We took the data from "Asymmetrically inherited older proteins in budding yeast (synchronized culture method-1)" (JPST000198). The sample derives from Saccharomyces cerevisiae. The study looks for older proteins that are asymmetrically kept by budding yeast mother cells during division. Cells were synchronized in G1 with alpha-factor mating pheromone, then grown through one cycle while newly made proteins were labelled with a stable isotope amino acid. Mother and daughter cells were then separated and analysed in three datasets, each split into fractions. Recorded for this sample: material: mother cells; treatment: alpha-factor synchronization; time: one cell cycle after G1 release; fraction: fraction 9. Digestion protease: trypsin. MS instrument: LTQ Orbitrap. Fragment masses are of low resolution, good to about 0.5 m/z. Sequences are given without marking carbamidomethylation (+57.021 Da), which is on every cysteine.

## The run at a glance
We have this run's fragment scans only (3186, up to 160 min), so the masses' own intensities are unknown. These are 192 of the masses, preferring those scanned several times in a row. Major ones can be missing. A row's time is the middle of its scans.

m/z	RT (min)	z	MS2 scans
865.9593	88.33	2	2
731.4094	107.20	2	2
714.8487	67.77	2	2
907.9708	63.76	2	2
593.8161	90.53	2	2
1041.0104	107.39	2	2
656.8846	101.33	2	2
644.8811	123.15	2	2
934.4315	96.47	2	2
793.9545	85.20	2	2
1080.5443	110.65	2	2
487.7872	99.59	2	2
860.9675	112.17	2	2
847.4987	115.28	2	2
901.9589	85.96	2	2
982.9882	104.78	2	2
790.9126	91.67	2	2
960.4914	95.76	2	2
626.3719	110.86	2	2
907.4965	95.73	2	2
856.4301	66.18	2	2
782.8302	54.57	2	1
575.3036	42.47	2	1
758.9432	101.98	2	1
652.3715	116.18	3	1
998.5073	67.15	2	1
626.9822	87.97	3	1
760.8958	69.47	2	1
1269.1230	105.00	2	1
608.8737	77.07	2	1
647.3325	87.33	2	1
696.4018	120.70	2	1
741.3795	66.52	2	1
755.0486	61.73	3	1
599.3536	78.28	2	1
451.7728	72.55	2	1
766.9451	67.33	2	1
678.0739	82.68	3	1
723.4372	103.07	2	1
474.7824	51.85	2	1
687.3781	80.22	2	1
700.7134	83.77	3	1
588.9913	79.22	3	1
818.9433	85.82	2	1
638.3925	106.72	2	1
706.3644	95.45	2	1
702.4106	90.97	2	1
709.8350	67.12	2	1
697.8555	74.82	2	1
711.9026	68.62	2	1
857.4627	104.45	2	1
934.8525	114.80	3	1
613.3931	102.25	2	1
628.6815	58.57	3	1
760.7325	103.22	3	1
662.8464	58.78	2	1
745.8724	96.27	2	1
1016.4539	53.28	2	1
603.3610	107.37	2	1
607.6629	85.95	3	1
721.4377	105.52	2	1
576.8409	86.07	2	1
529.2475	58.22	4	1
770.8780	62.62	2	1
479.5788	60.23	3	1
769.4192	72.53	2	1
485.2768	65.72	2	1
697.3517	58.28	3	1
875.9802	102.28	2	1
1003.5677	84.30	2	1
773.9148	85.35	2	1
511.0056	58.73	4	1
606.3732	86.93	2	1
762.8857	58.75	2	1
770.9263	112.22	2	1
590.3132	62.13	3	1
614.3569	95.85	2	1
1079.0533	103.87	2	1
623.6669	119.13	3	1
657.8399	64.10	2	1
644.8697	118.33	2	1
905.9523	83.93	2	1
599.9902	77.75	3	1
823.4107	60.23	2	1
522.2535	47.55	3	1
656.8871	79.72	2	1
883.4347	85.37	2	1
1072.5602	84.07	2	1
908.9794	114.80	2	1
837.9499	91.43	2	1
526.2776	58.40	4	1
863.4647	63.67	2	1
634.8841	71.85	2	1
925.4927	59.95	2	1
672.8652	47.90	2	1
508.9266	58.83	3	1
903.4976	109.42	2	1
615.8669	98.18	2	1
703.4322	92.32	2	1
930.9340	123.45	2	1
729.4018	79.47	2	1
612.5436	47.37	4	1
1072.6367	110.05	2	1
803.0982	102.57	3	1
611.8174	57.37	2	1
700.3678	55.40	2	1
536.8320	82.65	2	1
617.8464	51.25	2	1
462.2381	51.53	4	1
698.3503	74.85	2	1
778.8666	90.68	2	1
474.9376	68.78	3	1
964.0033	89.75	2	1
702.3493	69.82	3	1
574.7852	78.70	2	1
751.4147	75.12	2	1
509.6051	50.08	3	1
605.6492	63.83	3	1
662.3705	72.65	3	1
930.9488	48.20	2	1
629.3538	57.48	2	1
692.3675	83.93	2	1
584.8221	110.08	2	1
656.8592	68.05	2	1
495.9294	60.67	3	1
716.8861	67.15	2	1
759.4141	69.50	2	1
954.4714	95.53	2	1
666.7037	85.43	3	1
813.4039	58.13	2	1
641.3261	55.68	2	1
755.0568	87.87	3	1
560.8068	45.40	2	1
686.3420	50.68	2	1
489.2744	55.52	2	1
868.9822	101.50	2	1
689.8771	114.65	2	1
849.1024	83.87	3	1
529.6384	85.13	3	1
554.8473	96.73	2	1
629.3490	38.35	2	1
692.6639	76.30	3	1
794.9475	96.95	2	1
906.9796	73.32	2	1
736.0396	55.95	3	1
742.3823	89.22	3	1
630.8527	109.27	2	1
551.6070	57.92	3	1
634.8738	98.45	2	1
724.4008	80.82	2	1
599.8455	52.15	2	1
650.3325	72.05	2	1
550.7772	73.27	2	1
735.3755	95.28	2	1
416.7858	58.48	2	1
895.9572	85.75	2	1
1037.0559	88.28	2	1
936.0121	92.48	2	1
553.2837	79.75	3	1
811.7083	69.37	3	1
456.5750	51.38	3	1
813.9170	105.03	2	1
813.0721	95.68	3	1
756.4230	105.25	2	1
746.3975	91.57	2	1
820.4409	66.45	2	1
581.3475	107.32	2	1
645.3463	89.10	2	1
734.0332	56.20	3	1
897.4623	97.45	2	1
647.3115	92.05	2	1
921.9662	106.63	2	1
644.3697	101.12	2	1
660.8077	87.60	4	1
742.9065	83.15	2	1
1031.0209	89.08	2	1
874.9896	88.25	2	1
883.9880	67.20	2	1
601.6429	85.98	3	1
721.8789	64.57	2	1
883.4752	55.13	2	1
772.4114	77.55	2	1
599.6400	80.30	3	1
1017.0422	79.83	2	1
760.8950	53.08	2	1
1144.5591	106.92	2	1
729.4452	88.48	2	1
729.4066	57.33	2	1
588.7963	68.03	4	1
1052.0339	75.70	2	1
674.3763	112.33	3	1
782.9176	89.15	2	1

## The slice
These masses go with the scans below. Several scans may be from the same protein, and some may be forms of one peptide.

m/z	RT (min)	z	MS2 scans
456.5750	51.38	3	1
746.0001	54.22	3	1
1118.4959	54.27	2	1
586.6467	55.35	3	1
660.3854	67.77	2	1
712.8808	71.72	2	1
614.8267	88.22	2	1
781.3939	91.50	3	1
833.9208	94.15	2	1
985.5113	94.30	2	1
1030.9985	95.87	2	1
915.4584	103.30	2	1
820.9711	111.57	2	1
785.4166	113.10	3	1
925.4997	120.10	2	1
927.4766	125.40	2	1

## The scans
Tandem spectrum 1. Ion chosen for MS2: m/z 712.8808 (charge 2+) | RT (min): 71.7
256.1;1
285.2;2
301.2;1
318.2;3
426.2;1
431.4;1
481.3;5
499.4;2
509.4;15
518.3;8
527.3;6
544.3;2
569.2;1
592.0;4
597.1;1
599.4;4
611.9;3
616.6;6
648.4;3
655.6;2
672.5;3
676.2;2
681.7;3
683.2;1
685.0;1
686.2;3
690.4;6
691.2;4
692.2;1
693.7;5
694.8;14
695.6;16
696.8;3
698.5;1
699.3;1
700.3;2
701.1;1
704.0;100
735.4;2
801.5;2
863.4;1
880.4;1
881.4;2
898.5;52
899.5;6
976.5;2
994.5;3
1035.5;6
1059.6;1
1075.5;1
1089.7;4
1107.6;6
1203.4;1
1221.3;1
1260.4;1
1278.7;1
What each peak is: {"318.2": "y3+", "672.5": "y6+", "801.5": "y7+", "898.5": "y8+", "1035.5": "y9+", "518.3": "y9++", "592.0": "y10++", "648.4": "y11++", "527.3": "b4+", "881.4": "b7+", "994.5": "b8+", "1107.6": "b9+", "1089.7": "b9-H2O+", "499.4": "a4+", "509.4": "b4-H2O+ or y9-H2O++", "704.0": "precursor-H2O++", "899.5": "y8+ M+1"}
Best candidate: ELFHPEQLINGK
Posterior probability: 99%
Other candidates: none in contention

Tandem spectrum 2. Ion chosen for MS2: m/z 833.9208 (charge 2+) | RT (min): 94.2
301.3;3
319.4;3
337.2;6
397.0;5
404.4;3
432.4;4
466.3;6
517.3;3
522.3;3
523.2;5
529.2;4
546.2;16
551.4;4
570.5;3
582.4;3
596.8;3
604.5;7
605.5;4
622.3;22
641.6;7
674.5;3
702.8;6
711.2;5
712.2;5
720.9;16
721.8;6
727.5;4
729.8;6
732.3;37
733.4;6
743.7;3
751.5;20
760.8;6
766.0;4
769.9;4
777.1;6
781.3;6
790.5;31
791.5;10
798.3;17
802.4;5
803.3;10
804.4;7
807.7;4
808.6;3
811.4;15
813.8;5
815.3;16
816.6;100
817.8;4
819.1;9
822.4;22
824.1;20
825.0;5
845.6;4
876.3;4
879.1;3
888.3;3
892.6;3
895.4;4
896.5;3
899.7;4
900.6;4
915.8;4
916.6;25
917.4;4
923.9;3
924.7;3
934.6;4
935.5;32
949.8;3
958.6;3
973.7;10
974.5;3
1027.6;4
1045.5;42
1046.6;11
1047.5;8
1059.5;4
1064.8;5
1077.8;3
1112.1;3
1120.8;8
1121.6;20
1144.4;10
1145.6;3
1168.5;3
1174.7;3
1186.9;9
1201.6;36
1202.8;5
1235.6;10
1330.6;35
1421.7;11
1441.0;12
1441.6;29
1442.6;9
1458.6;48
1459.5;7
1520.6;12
What each peak is: {"432.4": "y3+", "546.2": "y4+", "732.3": "y5+", "845.6": "y6+", "916.6": "y7+", "1045.5": "y8+", "1144.4": "y9+", "1201.6": "y10+", "1330.6": "y11+", "1458.6": "y12+", "798.3": "y13++", "337.2": "b3+", "466.3": "b4+", "523.2": "b5+", "622.3": "b6+", "751.5": "b7+", "822.4": "b8+", "935.5": "b9+", "1121.6": "b10+", "1235.6": "b11+", "1421.7": "b12+", "1520.6": "b13+", "529.2": "y4-NH3+", "1027.6": "y8-H2O+", "1441.6": "y12-NH3+", "720.9": "y12-H2O++", "1046.6": "y8+ M+1", "1145.6": "y9+ M+1", "1442.6": "y12-NH3+ M+1", "1459.5": "y12+ M+1"}
Best candidate: AHQEGVEALWNWVK
Posterior probability: 99%
Other candidates: none in contention

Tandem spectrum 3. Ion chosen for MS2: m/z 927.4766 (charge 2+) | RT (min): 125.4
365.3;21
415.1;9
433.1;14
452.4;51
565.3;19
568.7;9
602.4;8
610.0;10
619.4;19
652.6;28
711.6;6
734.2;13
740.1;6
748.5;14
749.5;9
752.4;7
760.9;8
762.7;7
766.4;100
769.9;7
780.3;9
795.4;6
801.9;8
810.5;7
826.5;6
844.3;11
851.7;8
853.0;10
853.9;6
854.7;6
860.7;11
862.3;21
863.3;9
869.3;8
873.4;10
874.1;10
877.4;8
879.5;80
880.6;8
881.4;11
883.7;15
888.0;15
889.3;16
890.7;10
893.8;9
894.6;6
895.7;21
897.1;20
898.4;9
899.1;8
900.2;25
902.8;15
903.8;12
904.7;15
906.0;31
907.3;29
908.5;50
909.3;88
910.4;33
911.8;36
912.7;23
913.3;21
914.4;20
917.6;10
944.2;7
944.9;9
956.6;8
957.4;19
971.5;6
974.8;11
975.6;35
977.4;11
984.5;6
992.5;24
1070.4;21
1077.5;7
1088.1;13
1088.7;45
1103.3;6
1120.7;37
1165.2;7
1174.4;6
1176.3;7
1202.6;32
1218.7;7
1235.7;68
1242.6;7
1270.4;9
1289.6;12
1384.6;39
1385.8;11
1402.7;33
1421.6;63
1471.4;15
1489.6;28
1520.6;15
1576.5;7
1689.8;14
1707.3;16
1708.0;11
What each peak is: {"365.3": "y3+", "452.4": "y4+", "565.3": "y5+", "652.6": "y6+", "766.4": "y7+", "879.5": "y8+", "992.5": "y9+", "1120.7": "y10+", "1235.7": "y11+", "1421.6": "y12+", "711.6": "y12++", "1520.6": "y13+", "760.9": "y13++", "810.5": "y14++", "433.1": "b4+", "619.4": "b5+", "734.2": "b6+", "862.3": "b7+", "975.6": "b8+", "1088.7": "b9+", "1202.6": "b10+", "1289.6": "b11+", "1402.7": "b12+", "1489.6": "b13+", "1708.0": "b15+", "748.5": "y7-H2O+", "1218.7": "y11-NH3+", "415.1": "b4-H2O+", "1689.8": "b15-H2O+", "749.5": "y7-H2O+ M+1", "863.3": "b7+ M+1", "880.6": "y8+ M+1"}
Best candidate: SFVVWDQIINSISSMK
Posterior probability: 99%
Other candidates: none in contention

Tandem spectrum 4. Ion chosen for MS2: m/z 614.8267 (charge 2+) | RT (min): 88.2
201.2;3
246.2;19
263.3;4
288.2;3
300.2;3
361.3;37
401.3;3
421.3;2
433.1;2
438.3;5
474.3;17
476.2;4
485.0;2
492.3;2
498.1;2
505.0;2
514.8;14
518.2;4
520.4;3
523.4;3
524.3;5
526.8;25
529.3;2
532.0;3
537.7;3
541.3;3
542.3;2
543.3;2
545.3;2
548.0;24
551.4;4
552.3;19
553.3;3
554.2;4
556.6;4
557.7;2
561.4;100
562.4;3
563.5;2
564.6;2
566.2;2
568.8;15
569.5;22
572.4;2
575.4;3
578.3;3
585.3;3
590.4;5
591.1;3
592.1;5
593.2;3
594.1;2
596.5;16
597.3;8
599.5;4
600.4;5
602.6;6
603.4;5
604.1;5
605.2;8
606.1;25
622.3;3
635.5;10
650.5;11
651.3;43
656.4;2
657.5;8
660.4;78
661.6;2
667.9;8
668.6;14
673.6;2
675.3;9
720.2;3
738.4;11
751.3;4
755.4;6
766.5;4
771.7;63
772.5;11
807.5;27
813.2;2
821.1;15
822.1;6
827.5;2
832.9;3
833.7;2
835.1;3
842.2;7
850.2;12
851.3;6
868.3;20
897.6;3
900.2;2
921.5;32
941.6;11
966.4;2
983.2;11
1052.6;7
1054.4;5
What each peak is: none made
Best candidate: not identified

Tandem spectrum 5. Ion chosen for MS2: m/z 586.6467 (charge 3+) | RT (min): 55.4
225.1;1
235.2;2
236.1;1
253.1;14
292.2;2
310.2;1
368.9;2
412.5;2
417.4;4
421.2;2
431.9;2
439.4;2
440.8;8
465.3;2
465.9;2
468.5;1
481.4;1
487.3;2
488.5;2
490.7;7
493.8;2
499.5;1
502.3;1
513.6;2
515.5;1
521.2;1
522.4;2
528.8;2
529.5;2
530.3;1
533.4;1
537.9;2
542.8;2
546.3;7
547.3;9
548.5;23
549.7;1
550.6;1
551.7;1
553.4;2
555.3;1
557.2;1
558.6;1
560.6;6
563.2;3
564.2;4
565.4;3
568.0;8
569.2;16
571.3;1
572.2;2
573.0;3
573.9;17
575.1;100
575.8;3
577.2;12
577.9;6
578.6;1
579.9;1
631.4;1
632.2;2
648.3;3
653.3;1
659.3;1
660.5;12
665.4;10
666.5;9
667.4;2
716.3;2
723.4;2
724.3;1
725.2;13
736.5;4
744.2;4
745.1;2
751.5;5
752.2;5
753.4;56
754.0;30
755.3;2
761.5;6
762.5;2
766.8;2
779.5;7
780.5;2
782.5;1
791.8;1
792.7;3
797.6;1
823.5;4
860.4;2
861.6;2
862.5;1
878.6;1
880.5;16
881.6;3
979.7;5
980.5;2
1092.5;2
What each peak is: none made
Best candidate: unidentified

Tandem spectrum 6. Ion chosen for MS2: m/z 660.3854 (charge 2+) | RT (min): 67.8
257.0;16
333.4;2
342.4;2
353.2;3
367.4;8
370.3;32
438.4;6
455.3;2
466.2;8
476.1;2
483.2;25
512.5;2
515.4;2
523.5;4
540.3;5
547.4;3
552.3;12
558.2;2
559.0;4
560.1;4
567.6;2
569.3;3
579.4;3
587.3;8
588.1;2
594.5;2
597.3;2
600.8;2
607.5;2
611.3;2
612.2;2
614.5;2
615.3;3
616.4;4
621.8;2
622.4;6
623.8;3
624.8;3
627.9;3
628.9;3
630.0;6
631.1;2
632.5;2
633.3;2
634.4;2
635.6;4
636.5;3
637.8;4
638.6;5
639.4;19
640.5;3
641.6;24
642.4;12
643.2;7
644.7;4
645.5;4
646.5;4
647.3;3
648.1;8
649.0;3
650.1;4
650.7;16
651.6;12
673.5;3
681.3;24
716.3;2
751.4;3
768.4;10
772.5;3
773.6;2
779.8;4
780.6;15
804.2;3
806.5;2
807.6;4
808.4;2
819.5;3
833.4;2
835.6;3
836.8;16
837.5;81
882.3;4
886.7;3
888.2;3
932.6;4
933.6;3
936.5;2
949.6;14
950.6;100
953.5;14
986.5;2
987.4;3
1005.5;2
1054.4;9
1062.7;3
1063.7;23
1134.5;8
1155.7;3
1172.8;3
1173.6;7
What each peak is: {"367.4": "y3+", "438.4": "y4+", "552.3": "y5+", "681.3": "y6+", "780.6": "y7+", "837.5": "y8+", "950.6": "y9+", "1063.7": "y10+", "257.0": "b3+", "370.3": "b4+", "483.2": "b5+", "540.3": "b6+", "639.4": "b7+", "768.4": "b8+", "882.3": "b9+", "953.5": "b10+", "1054.4": "b11+", "819.5": "y8-H2O+", "932.6": "y9-H2O+", "353.2": "b4-NH3+", "466.2": "b5-NH3+", "622.4": "b7-NH3+", "751.4": "b8-NH3+", "936.5": "b10-NH3+", "640.5": "b7+ M+1"}
Best candidate: NAAIIGVENATLK[Label:13C(6)]
Posterior probability: 99%
Other candidates: none in contention

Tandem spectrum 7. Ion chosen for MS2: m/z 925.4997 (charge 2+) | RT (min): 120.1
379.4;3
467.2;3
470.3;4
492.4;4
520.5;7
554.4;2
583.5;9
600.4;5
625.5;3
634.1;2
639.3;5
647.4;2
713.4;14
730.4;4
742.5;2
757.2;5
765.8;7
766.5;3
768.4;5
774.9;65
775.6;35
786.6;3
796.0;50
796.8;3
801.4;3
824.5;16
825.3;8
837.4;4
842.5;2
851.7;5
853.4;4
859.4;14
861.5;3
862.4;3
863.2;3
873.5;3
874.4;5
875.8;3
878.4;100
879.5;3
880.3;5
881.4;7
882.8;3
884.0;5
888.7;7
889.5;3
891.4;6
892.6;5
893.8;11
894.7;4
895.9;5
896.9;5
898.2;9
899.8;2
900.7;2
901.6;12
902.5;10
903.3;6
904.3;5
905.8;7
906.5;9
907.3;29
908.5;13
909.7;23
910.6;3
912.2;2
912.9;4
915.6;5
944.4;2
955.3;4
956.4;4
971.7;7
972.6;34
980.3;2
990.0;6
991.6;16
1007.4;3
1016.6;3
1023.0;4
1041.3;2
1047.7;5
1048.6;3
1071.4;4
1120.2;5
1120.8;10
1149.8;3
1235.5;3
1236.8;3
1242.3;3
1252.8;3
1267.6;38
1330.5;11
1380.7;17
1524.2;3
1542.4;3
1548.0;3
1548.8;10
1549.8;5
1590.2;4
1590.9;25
What each peak is: {"520.5": "y4+", "878.4": "y7+", "991.6": "y8+", "1120.8": "y9+", "1267.6": "y10+", "1380.7": "y11+", "1590.9": "y13+", "796.0": "y13++", "470.3": "b4+", "583.5": "b5+", "730.4": "b6+", "859.4": "b7+", "972.6": "b8+", "1330.5": "b11+", "861.5": "y7-NH3+", "713.4": "b6-NH3+", "879.5": "y7+ M+1"}
Best candidate: CVPIIFEIPFNPIYK
Posterior probability: 99%
Other candidates: none in contention

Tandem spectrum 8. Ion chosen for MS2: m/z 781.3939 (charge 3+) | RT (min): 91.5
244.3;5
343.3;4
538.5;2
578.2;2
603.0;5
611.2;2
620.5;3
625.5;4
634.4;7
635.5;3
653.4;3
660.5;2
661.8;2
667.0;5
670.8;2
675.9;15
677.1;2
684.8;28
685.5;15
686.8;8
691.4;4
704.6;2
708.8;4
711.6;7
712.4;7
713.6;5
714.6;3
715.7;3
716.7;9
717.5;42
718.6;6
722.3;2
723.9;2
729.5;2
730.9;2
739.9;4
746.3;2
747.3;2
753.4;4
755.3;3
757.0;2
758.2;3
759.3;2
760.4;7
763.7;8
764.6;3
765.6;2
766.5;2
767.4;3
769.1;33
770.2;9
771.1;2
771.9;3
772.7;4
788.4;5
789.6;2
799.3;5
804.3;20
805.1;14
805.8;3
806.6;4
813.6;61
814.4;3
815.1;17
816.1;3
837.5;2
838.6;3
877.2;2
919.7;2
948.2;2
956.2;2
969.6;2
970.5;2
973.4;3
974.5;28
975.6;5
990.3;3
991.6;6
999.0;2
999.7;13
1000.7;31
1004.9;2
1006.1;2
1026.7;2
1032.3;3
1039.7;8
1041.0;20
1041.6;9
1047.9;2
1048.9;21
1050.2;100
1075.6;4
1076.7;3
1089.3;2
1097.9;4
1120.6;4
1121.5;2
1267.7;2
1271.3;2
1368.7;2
What each peak is: {"757.0": "y14++", "813.6": "y15++", "969.6": "y18++", "684.8": "y19+++", "717.5": "b6+", "1000.7": "b9+", "804.3": "y15-H2O++", "718.6": "b6+ M+1"}
Best candidate: [Acetyl]-M[Oxidation]TNAKILVAHISESDADEAIR
Posterior probability: 90%
Other candidates: M[Oxidation]TNAK[Acetyl]ILVAHISESDADEAIR, 5%

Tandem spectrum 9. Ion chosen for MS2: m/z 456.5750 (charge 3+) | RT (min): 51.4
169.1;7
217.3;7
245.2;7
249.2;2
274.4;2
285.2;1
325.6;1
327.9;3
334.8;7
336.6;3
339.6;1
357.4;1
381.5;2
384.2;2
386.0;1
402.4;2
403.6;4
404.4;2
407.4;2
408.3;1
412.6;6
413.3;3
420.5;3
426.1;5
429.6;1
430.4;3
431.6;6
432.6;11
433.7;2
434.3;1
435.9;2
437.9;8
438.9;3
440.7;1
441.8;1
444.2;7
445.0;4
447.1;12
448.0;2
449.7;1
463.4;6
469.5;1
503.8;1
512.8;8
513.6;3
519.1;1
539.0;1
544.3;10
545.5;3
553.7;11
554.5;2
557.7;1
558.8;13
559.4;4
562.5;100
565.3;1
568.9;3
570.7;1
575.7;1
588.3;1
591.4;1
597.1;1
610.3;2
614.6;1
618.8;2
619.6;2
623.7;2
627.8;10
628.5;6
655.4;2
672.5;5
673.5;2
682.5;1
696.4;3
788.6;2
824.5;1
What each peak is: {"430.4": "y4+", "544.3": "y5+", "463.4": "y8++", "512.8": "y9++", "562.5": "y10++", "627.8": "y11++", "245.2": "b2+", "217.3": "a2+", "553.7": "y10-H2O++ or y10-NH3++", "545.5": "y5+ M+1"}
Best candidate: LMVVHDENGVVR
Posterior probability: 99%
Other candidates: none in contention

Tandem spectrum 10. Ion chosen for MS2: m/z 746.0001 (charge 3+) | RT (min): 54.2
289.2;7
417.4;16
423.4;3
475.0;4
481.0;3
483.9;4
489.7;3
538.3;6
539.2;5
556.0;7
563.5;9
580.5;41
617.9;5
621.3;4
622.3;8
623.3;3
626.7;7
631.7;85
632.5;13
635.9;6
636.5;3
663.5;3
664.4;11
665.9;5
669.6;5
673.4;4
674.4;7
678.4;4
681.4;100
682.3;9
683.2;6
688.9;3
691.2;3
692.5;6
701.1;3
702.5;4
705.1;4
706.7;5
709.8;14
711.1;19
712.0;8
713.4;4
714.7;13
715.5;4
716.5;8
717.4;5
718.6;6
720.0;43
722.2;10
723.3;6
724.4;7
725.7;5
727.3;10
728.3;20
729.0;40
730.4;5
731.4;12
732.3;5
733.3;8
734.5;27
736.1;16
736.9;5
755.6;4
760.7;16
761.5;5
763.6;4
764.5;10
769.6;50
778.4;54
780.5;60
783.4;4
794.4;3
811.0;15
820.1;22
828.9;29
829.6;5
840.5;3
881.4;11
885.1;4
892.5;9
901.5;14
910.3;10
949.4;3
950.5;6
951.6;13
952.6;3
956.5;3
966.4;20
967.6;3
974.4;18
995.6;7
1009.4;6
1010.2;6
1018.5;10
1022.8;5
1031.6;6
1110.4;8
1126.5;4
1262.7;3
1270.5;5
What each peak is: {"289.2": "y2+", "417.4": "y3+", "580.5": "y4+", "681.4": "y5+", "780.5": "y6+", "966.4": "y7+", "1126.5": "y8+", "678.4": "y10++", "764.5": "y12++", "1018.5": "y16++", "881.4": "b8+", "995.6": "b9+", "1110.4": "b10+", "556.0": "b10++", "1270.5": "b11+", "729.0": "b12++", "778.4": "b13++", "828.9": "b14++", "974.4": "b16++", "1031.6": "b17++", "664.4": "y5-NH3+", "720.0": "b12-H2O++", "769.6": "b13-H2O++", "820.1": "b14-H2O++", "901.5": "b15-H2O++", "682.3": "y5+ M+1", "967.6": "y7+ M+1"}
Best candidate: TVQEHNTANDCWVTYQNR
Posterior probability: 99%
Other candidates: none in contention

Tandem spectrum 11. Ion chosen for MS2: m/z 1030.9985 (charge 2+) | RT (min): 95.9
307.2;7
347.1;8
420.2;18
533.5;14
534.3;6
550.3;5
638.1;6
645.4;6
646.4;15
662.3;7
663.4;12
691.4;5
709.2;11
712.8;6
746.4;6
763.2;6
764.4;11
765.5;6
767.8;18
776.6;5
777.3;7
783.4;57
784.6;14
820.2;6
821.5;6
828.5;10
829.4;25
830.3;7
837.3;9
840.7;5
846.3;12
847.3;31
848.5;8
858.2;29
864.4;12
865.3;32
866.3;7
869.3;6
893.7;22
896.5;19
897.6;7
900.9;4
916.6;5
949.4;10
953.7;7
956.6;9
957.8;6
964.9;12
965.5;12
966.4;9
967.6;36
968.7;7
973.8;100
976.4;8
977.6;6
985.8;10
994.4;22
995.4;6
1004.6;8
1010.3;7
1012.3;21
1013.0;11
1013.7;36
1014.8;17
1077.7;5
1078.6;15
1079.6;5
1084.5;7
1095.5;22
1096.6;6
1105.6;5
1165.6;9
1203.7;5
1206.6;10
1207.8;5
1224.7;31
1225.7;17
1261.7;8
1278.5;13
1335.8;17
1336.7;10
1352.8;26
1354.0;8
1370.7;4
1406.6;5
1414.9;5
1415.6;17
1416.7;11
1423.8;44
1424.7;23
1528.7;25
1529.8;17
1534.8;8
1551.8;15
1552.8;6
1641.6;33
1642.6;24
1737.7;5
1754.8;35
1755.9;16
What each peak is: {"307.2": "y2+", "420.2": "y3+", "533.5": "y4+", "646.4": "y5+", "783.4": "y6+", "896.5": "y7+", "967.6": "y8+", "1095.5": "y9+", "1224.7": "y10+", "1352.8": "y11+", "1423.8": "y12+", "1551.8": "y13+", "776.6": "y13++", "858.2": "y14++", "893.7": "y15++", "973.8": "y16++", "347.1": "b3+", "638.1": "b5+", "709.2": "b6+", "837.3": "b7+", "1165.6": "b10+", "1278.5": "b11+", "1415.6": "b12+", "1528.7": "b13+", "1641.6": "b14+", "1754.8": "b15+", "1077.7": "y9-H2O+", "1078.6": "y9-NH3+", "1206.6": "y10-H2O+", "1335.8": "y11-NH3+", "1406.6": "y12-NH3+", "1534.8": "y13-NH3+", "691.4": "b6-H2O+", "820.2": "b7-NH3+", "949.4": "b8-NH3+", "534.3": "y4+ M+1", "784.6": "y6+ M+1", "897.6": "y7+ M+1", "968.7": "y8+ M+1", "1079.6": "y9-NH3+ M+1", "1096.6": "y9+ M+1", "1207.8": "y10-H2O+ M+1", "1225.7": "y10+ M+1", "1336.7": "y11-NH3+ M+1", "1354.0": "y11+ M+1", "1416.7": "b12+ M+1", "1424.7": "y12+ M+1", "1529.8": "b13+ M+1", "1552.8": "y13+ M+1", "1642.6": "b14+ M+1", "1755.9": "b15+ M+1"}
Best candidate: DCAYQAQEQAIHLLLCK
Posterior probability: 99%
Other candidates: none in contention

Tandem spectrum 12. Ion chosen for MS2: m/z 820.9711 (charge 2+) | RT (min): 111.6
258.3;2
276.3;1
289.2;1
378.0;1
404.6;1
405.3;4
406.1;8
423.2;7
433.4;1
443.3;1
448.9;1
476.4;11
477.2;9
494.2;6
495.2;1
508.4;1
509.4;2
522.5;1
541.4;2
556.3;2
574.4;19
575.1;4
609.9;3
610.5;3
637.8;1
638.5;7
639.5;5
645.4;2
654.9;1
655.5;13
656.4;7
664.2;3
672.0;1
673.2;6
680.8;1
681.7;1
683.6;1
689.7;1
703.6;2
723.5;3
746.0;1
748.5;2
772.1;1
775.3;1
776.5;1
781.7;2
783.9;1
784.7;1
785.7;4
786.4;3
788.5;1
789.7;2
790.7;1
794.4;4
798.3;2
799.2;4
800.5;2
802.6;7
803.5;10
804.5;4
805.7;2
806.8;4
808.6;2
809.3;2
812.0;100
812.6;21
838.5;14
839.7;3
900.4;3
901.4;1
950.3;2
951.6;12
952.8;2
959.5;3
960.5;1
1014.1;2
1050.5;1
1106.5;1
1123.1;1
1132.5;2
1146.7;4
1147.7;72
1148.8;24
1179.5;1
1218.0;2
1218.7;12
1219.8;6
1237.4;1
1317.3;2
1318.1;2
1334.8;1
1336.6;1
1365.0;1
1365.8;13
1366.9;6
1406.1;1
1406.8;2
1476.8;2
What each peak is: {"610.5": "y6+", "723.5": "y7+", "838.5": "y8+", "951.6": "y9+", "1147.7": "y11+", "1218.7": "y12+", "609.9": "y12++", "1365.8": "y13+", "423.2": "b3+", "494.2": "b4+", "803.5": "b7+", "405.3": "b3-H2O+", "406.1": "b3-NH3+", "673.2": "b6-NH3+", "786.4": "b7-NH3+", "900.4": "b8-H2O+", "476.4": "y9++ or b4-H2O+", "574.4": "b5-NH3+ or y11++", "812.0": "precursor-H2O++", "495.2": "b4+ M+1", "804.5": "b7+ M+1", "839.7": "y8+ M+1", "1148.8": "y11+ M+1", "1219.8": "y12+ M+1", "1366.9": "y13+ M+1"}
Best candidate: QFFAPVIDITTLAAK[Label:13C(6)]
Posterior probability: 99%
Other candidates: none in contention

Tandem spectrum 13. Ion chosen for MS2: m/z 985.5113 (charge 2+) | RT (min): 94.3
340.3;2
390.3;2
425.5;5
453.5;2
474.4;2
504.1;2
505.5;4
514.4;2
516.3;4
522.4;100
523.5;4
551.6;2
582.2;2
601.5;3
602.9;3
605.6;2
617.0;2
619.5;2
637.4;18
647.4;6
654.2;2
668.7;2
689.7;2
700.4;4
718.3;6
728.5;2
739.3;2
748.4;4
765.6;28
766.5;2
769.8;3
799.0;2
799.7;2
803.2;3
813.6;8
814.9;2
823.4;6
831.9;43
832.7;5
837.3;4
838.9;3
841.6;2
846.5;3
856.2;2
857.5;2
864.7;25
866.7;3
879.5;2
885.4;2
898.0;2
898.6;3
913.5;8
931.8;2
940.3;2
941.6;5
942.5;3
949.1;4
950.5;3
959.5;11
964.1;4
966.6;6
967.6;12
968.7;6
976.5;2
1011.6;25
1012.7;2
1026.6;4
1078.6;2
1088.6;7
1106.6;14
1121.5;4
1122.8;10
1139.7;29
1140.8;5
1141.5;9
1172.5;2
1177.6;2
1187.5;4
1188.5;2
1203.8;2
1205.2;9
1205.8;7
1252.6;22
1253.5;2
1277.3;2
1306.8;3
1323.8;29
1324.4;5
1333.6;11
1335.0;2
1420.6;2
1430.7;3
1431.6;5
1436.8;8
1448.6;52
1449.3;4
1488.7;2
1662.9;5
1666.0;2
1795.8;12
What each peak is: {"522.4": "y4+", "637.4": "y5+", "765.6": "y6+", "864.7": "y7+", "1011.6": "y8+", "1139.7": "y9+", "1252.6": "y10+", "1323.8": "y11+", "1436.8": "y12+", "1662.9": "y14+", "831.9": "y14++", "913.5": "y15++", "647.4": "b6+", "718.3": "b7+", "959.5": "b9+", "1106.6": "b10+", "1205.8": "b11+", "1333.6": "b12+", "1448.6": "b13+", "1795.8": "b16+", "505.5": "y4-NH3+", "748.4": "y6-NH3+", "846.5": "y7-H2O+", "1122.8": "y9-NH3+", "1306.8": "y11-NH3+", "516.3": "b5-H2O+", "700.4": "b7-H2O+", "813.6": "b8-H2O+", "941.6": "b9-H2O+", "1088.6": "b10-H2O+", "1187.5": "b11-H2O+", "1430.7": "b13-H2O+", "1431.6": "b13-NH3+", "523.5": "y4+ M+1", "766.5": "y6+ M+1", "1012.7": "y8+ M+1", "1140.8": "y9+ M+1", "1253.5": "y10+ M+1"}
Best candidate: SGYPEIALQFVQDPHIR
Posterior probability: 99%
Other candidates: none in contention

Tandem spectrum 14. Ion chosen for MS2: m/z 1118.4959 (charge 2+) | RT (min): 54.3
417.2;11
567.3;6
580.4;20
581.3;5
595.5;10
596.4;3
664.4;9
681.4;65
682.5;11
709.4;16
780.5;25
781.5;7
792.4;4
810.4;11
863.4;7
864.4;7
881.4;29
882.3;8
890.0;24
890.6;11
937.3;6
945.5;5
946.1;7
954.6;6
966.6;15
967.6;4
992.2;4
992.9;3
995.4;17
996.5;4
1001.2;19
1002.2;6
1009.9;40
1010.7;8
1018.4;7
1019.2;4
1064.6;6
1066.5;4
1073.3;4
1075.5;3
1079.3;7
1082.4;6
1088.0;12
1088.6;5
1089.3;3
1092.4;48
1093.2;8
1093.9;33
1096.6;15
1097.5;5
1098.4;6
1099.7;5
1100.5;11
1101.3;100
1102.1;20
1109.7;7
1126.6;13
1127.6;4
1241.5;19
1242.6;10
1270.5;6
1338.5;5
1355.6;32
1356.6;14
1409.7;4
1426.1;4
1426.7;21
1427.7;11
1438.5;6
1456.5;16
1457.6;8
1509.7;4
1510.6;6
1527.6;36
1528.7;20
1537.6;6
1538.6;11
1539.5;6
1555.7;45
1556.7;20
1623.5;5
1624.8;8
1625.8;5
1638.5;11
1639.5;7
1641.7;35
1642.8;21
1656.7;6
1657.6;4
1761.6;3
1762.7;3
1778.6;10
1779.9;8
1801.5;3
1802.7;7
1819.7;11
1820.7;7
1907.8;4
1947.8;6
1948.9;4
The same neutral mass as scan 10, in a different charge state and at about the same time. Recurring here: scan 10's b11+, y3+, y4+, y5+, y6+, y7+, y8+ and y16++.
What each peak is: {"417.2": "y3+", "580.4": "y4+", "681.4": "y5+", "780.5": "y6+", "966.6": "y7+", "1126.6": "y8+", "1241.5": "y9+", "1355.6": "y10+", "1426.7": "y11+", "1527.6": "y12+", "1641.7": "y13+", "890.0": "y14++", "1907.8": "y15+", "954.6": "y15++", "1018.4": "y16++", "595.5": "b5+", "709.4": "b6+", "810.4": "b7+", "881.4": "b8+", "995.4": "b9+", "1270.5": "b11+", "1456.5": "b12+", "1555.7": "b13+", "1656.7": "b14+", "1819.7": "b15+", "1947.8": "b16+", "664.4": "y5-NH3+", "1338.5": "y10-NH3+", "1509.7": "y12-H2O+", "1510.6": "y12-NH3+", "1624.8": "y13-NH3+", "792.4": "b7-H2O+", "863.4": "b8-H2O+", "1438.5": "b12-H2O+", "1538.6": "b13-NH3+", "1802.7": "b15-NH3+", "567.3": "a5+", "581.3": "y4+ M+1", "596.4": "b5+ M+1", "682.5": "y5+ M+1", "781.5": "y6+ M+1", "882.3": "b8+ M+1", "967.6": "y7+ M+1", "996.5": "b9+ M+1", "1127.6": "y8+ M+1", "1242.6": "y9+ M+1", "1356.6": "y10+ M+1", "1427.7": "y11+ M+1", "1457.6": "b12+ M+1", "1528.7": "y12+ M+1", "1539.5": "b13-NH3+ M+1", "1556.7": "b13+ M+1", "1625.8": "y13-NH3+ M+1", "1642.8": "y13+ M+1", "1657.6": "b14+ M+1", "1820.7": "b15+ M+1", "1948.9": "b16+ M+1"}
Best candidate: TVQEHNTANDCWVTYQNR
Posterior probability: 99%
Other candidates: none in contention

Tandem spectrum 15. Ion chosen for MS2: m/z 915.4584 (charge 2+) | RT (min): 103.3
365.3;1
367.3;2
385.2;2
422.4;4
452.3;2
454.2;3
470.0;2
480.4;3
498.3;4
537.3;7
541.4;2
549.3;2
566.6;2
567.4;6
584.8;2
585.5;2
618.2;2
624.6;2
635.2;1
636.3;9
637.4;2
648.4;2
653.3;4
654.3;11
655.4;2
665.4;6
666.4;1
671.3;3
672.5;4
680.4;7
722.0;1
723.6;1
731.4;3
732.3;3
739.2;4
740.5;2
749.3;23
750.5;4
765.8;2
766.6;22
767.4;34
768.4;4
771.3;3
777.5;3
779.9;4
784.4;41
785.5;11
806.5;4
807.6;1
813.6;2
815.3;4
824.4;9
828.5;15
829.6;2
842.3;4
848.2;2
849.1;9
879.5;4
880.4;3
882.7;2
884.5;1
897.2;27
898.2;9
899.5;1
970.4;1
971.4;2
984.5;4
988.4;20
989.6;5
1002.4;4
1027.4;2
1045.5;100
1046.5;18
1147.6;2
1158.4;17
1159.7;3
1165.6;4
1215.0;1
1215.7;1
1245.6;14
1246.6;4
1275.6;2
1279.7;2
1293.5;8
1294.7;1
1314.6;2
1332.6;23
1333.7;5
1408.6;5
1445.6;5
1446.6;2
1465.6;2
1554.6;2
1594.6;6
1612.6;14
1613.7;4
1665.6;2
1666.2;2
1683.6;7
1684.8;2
What each peak is: {"422.4": "y4+", "537.3": "y5+", "665.4": "y6+", "828.5": "y7+", "988.4": "y8+", "1045.5": "y9+", "1158.4": "y10+", "1245.6": "y11+", "1332.6": "y12+", "1445.6": "y13+", "779.9": "y14++", "498.3": "b5+", "672.5": "b7+", "1002.4": "b10+", "1165.6": "b11+", "1293.5": "b12+", "1408.6": "b13+", "1465.6": "b14+", "1612.6": "b15+", "648.4": "y6-NH3+", "1027.4": "y9-H2O+", "480.4": "b5-H2O+", "567.4": "b6-H2O+", "654.3": "b7-H2O+", "767.4": "b8-H2O+", "824.4": "b9-H2O+", "984.5": "b10-H2O+", "1147.6": "b11-H2O+", "1275.6": "b12-H2O+", "655.4": "b7-H2O+ M+1", "666.4": "y6+ M+1", "768.4": "b8-H2O+ M+1", "829.6": "y7+ M+1", "989.6": "y8+ M+1", "1046.5": "y9+ M+1", "1246.6": "y11+ M+1", "1294.7": "b12+ M+1", "1333.7": "y12+ M+1", "1446.6": "y13+ M+1", "1613.7": "b15+ M+1"}
Best candidate: SLALLSSLGCYQDGFAK
Posterior probability: 99%
Other candidates: none in contention

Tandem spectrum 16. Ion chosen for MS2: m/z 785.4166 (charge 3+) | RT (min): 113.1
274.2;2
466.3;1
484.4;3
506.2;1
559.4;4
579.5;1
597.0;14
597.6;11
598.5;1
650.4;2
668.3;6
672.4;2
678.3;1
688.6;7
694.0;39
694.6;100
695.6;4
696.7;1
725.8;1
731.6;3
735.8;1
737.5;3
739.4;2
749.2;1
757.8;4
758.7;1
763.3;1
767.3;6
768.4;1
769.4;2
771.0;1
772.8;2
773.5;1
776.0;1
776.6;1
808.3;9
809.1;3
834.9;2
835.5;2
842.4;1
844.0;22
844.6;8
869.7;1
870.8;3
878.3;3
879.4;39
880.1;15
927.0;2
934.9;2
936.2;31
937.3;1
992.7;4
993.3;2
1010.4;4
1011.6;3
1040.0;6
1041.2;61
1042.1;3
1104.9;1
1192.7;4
What each peak is: {"694.0": "y12++", "757.8": "y13++", "808.3": "y14++", "844.0": "y15++", "879.4": "y16++", "936.2": "y17++", "992.7": "y18++", "1041.2": "y19++", "737.5": "y20+++", "484.4": "b5+", "597.6": "b6+", "668.3": "b7+", "739.4": "b8+", "672.4": "b13++", "598.5": "b6+ M+1"}
Best candidate: SGEPIIAATQDFITGSYLISHK[Label:13C(6)]
Posterior probability: 90%
Other candidates: none in contention

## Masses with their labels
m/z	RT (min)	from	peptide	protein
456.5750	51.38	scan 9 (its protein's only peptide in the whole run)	LMVVHDENGVVR	SMF3 (rests on one peptide)
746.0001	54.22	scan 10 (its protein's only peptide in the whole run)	TVQEHNTANDCWVTYQNR	SCS7 (rests on one peptide)
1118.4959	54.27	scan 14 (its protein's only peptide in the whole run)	TVQEHNTANDCWVTYQNR	SCS7 (rests on one peptide)
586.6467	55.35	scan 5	no label	-
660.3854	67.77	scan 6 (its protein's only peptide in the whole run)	NAAIIGVENATLK[Label:13C(6)]	TRM44 (rests on one peptide)
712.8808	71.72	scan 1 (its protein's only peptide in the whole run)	ELFHPEQLINGK	TUB3 (rests on one peptide)
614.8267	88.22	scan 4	no label	-
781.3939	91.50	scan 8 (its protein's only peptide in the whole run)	[Acetyl]-M[Oxidation]TNAKILVAHISESDADEAIR (site uncertain)	DRN1 (rests on one peptide)
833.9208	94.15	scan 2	AHQEGVEALWNWVK	APE2
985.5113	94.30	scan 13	SGYPEIALQFVQDPHIR	COP1
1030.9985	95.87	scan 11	DCAYQAQEQAIHLLLCK	SSD1
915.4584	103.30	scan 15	SLALLSSLGCYQDGFAK	CHS1
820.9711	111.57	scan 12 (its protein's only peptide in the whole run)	QFFAPVIDITTLAAK[Label:13C(6)]	TDA5 (rests on one peptide)
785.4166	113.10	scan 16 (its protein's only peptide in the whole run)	SGEPIIAATQDFITGSYLISHK[Label:13C(6)]	RPO31 (rests on one peptide)
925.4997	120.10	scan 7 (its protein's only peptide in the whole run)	CVPIIFEIPFNPIYK	LOS1 (rests on one peptide)
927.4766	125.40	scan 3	SFVVWDQIINSISSMK	APE2

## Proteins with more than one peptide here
- Scans 2 and 3: 2 peptides of Aminopeptidase 2, mitochondrial (APE2, P32454). These scans cover residues 682-697 and 855-868 of its 952 residues.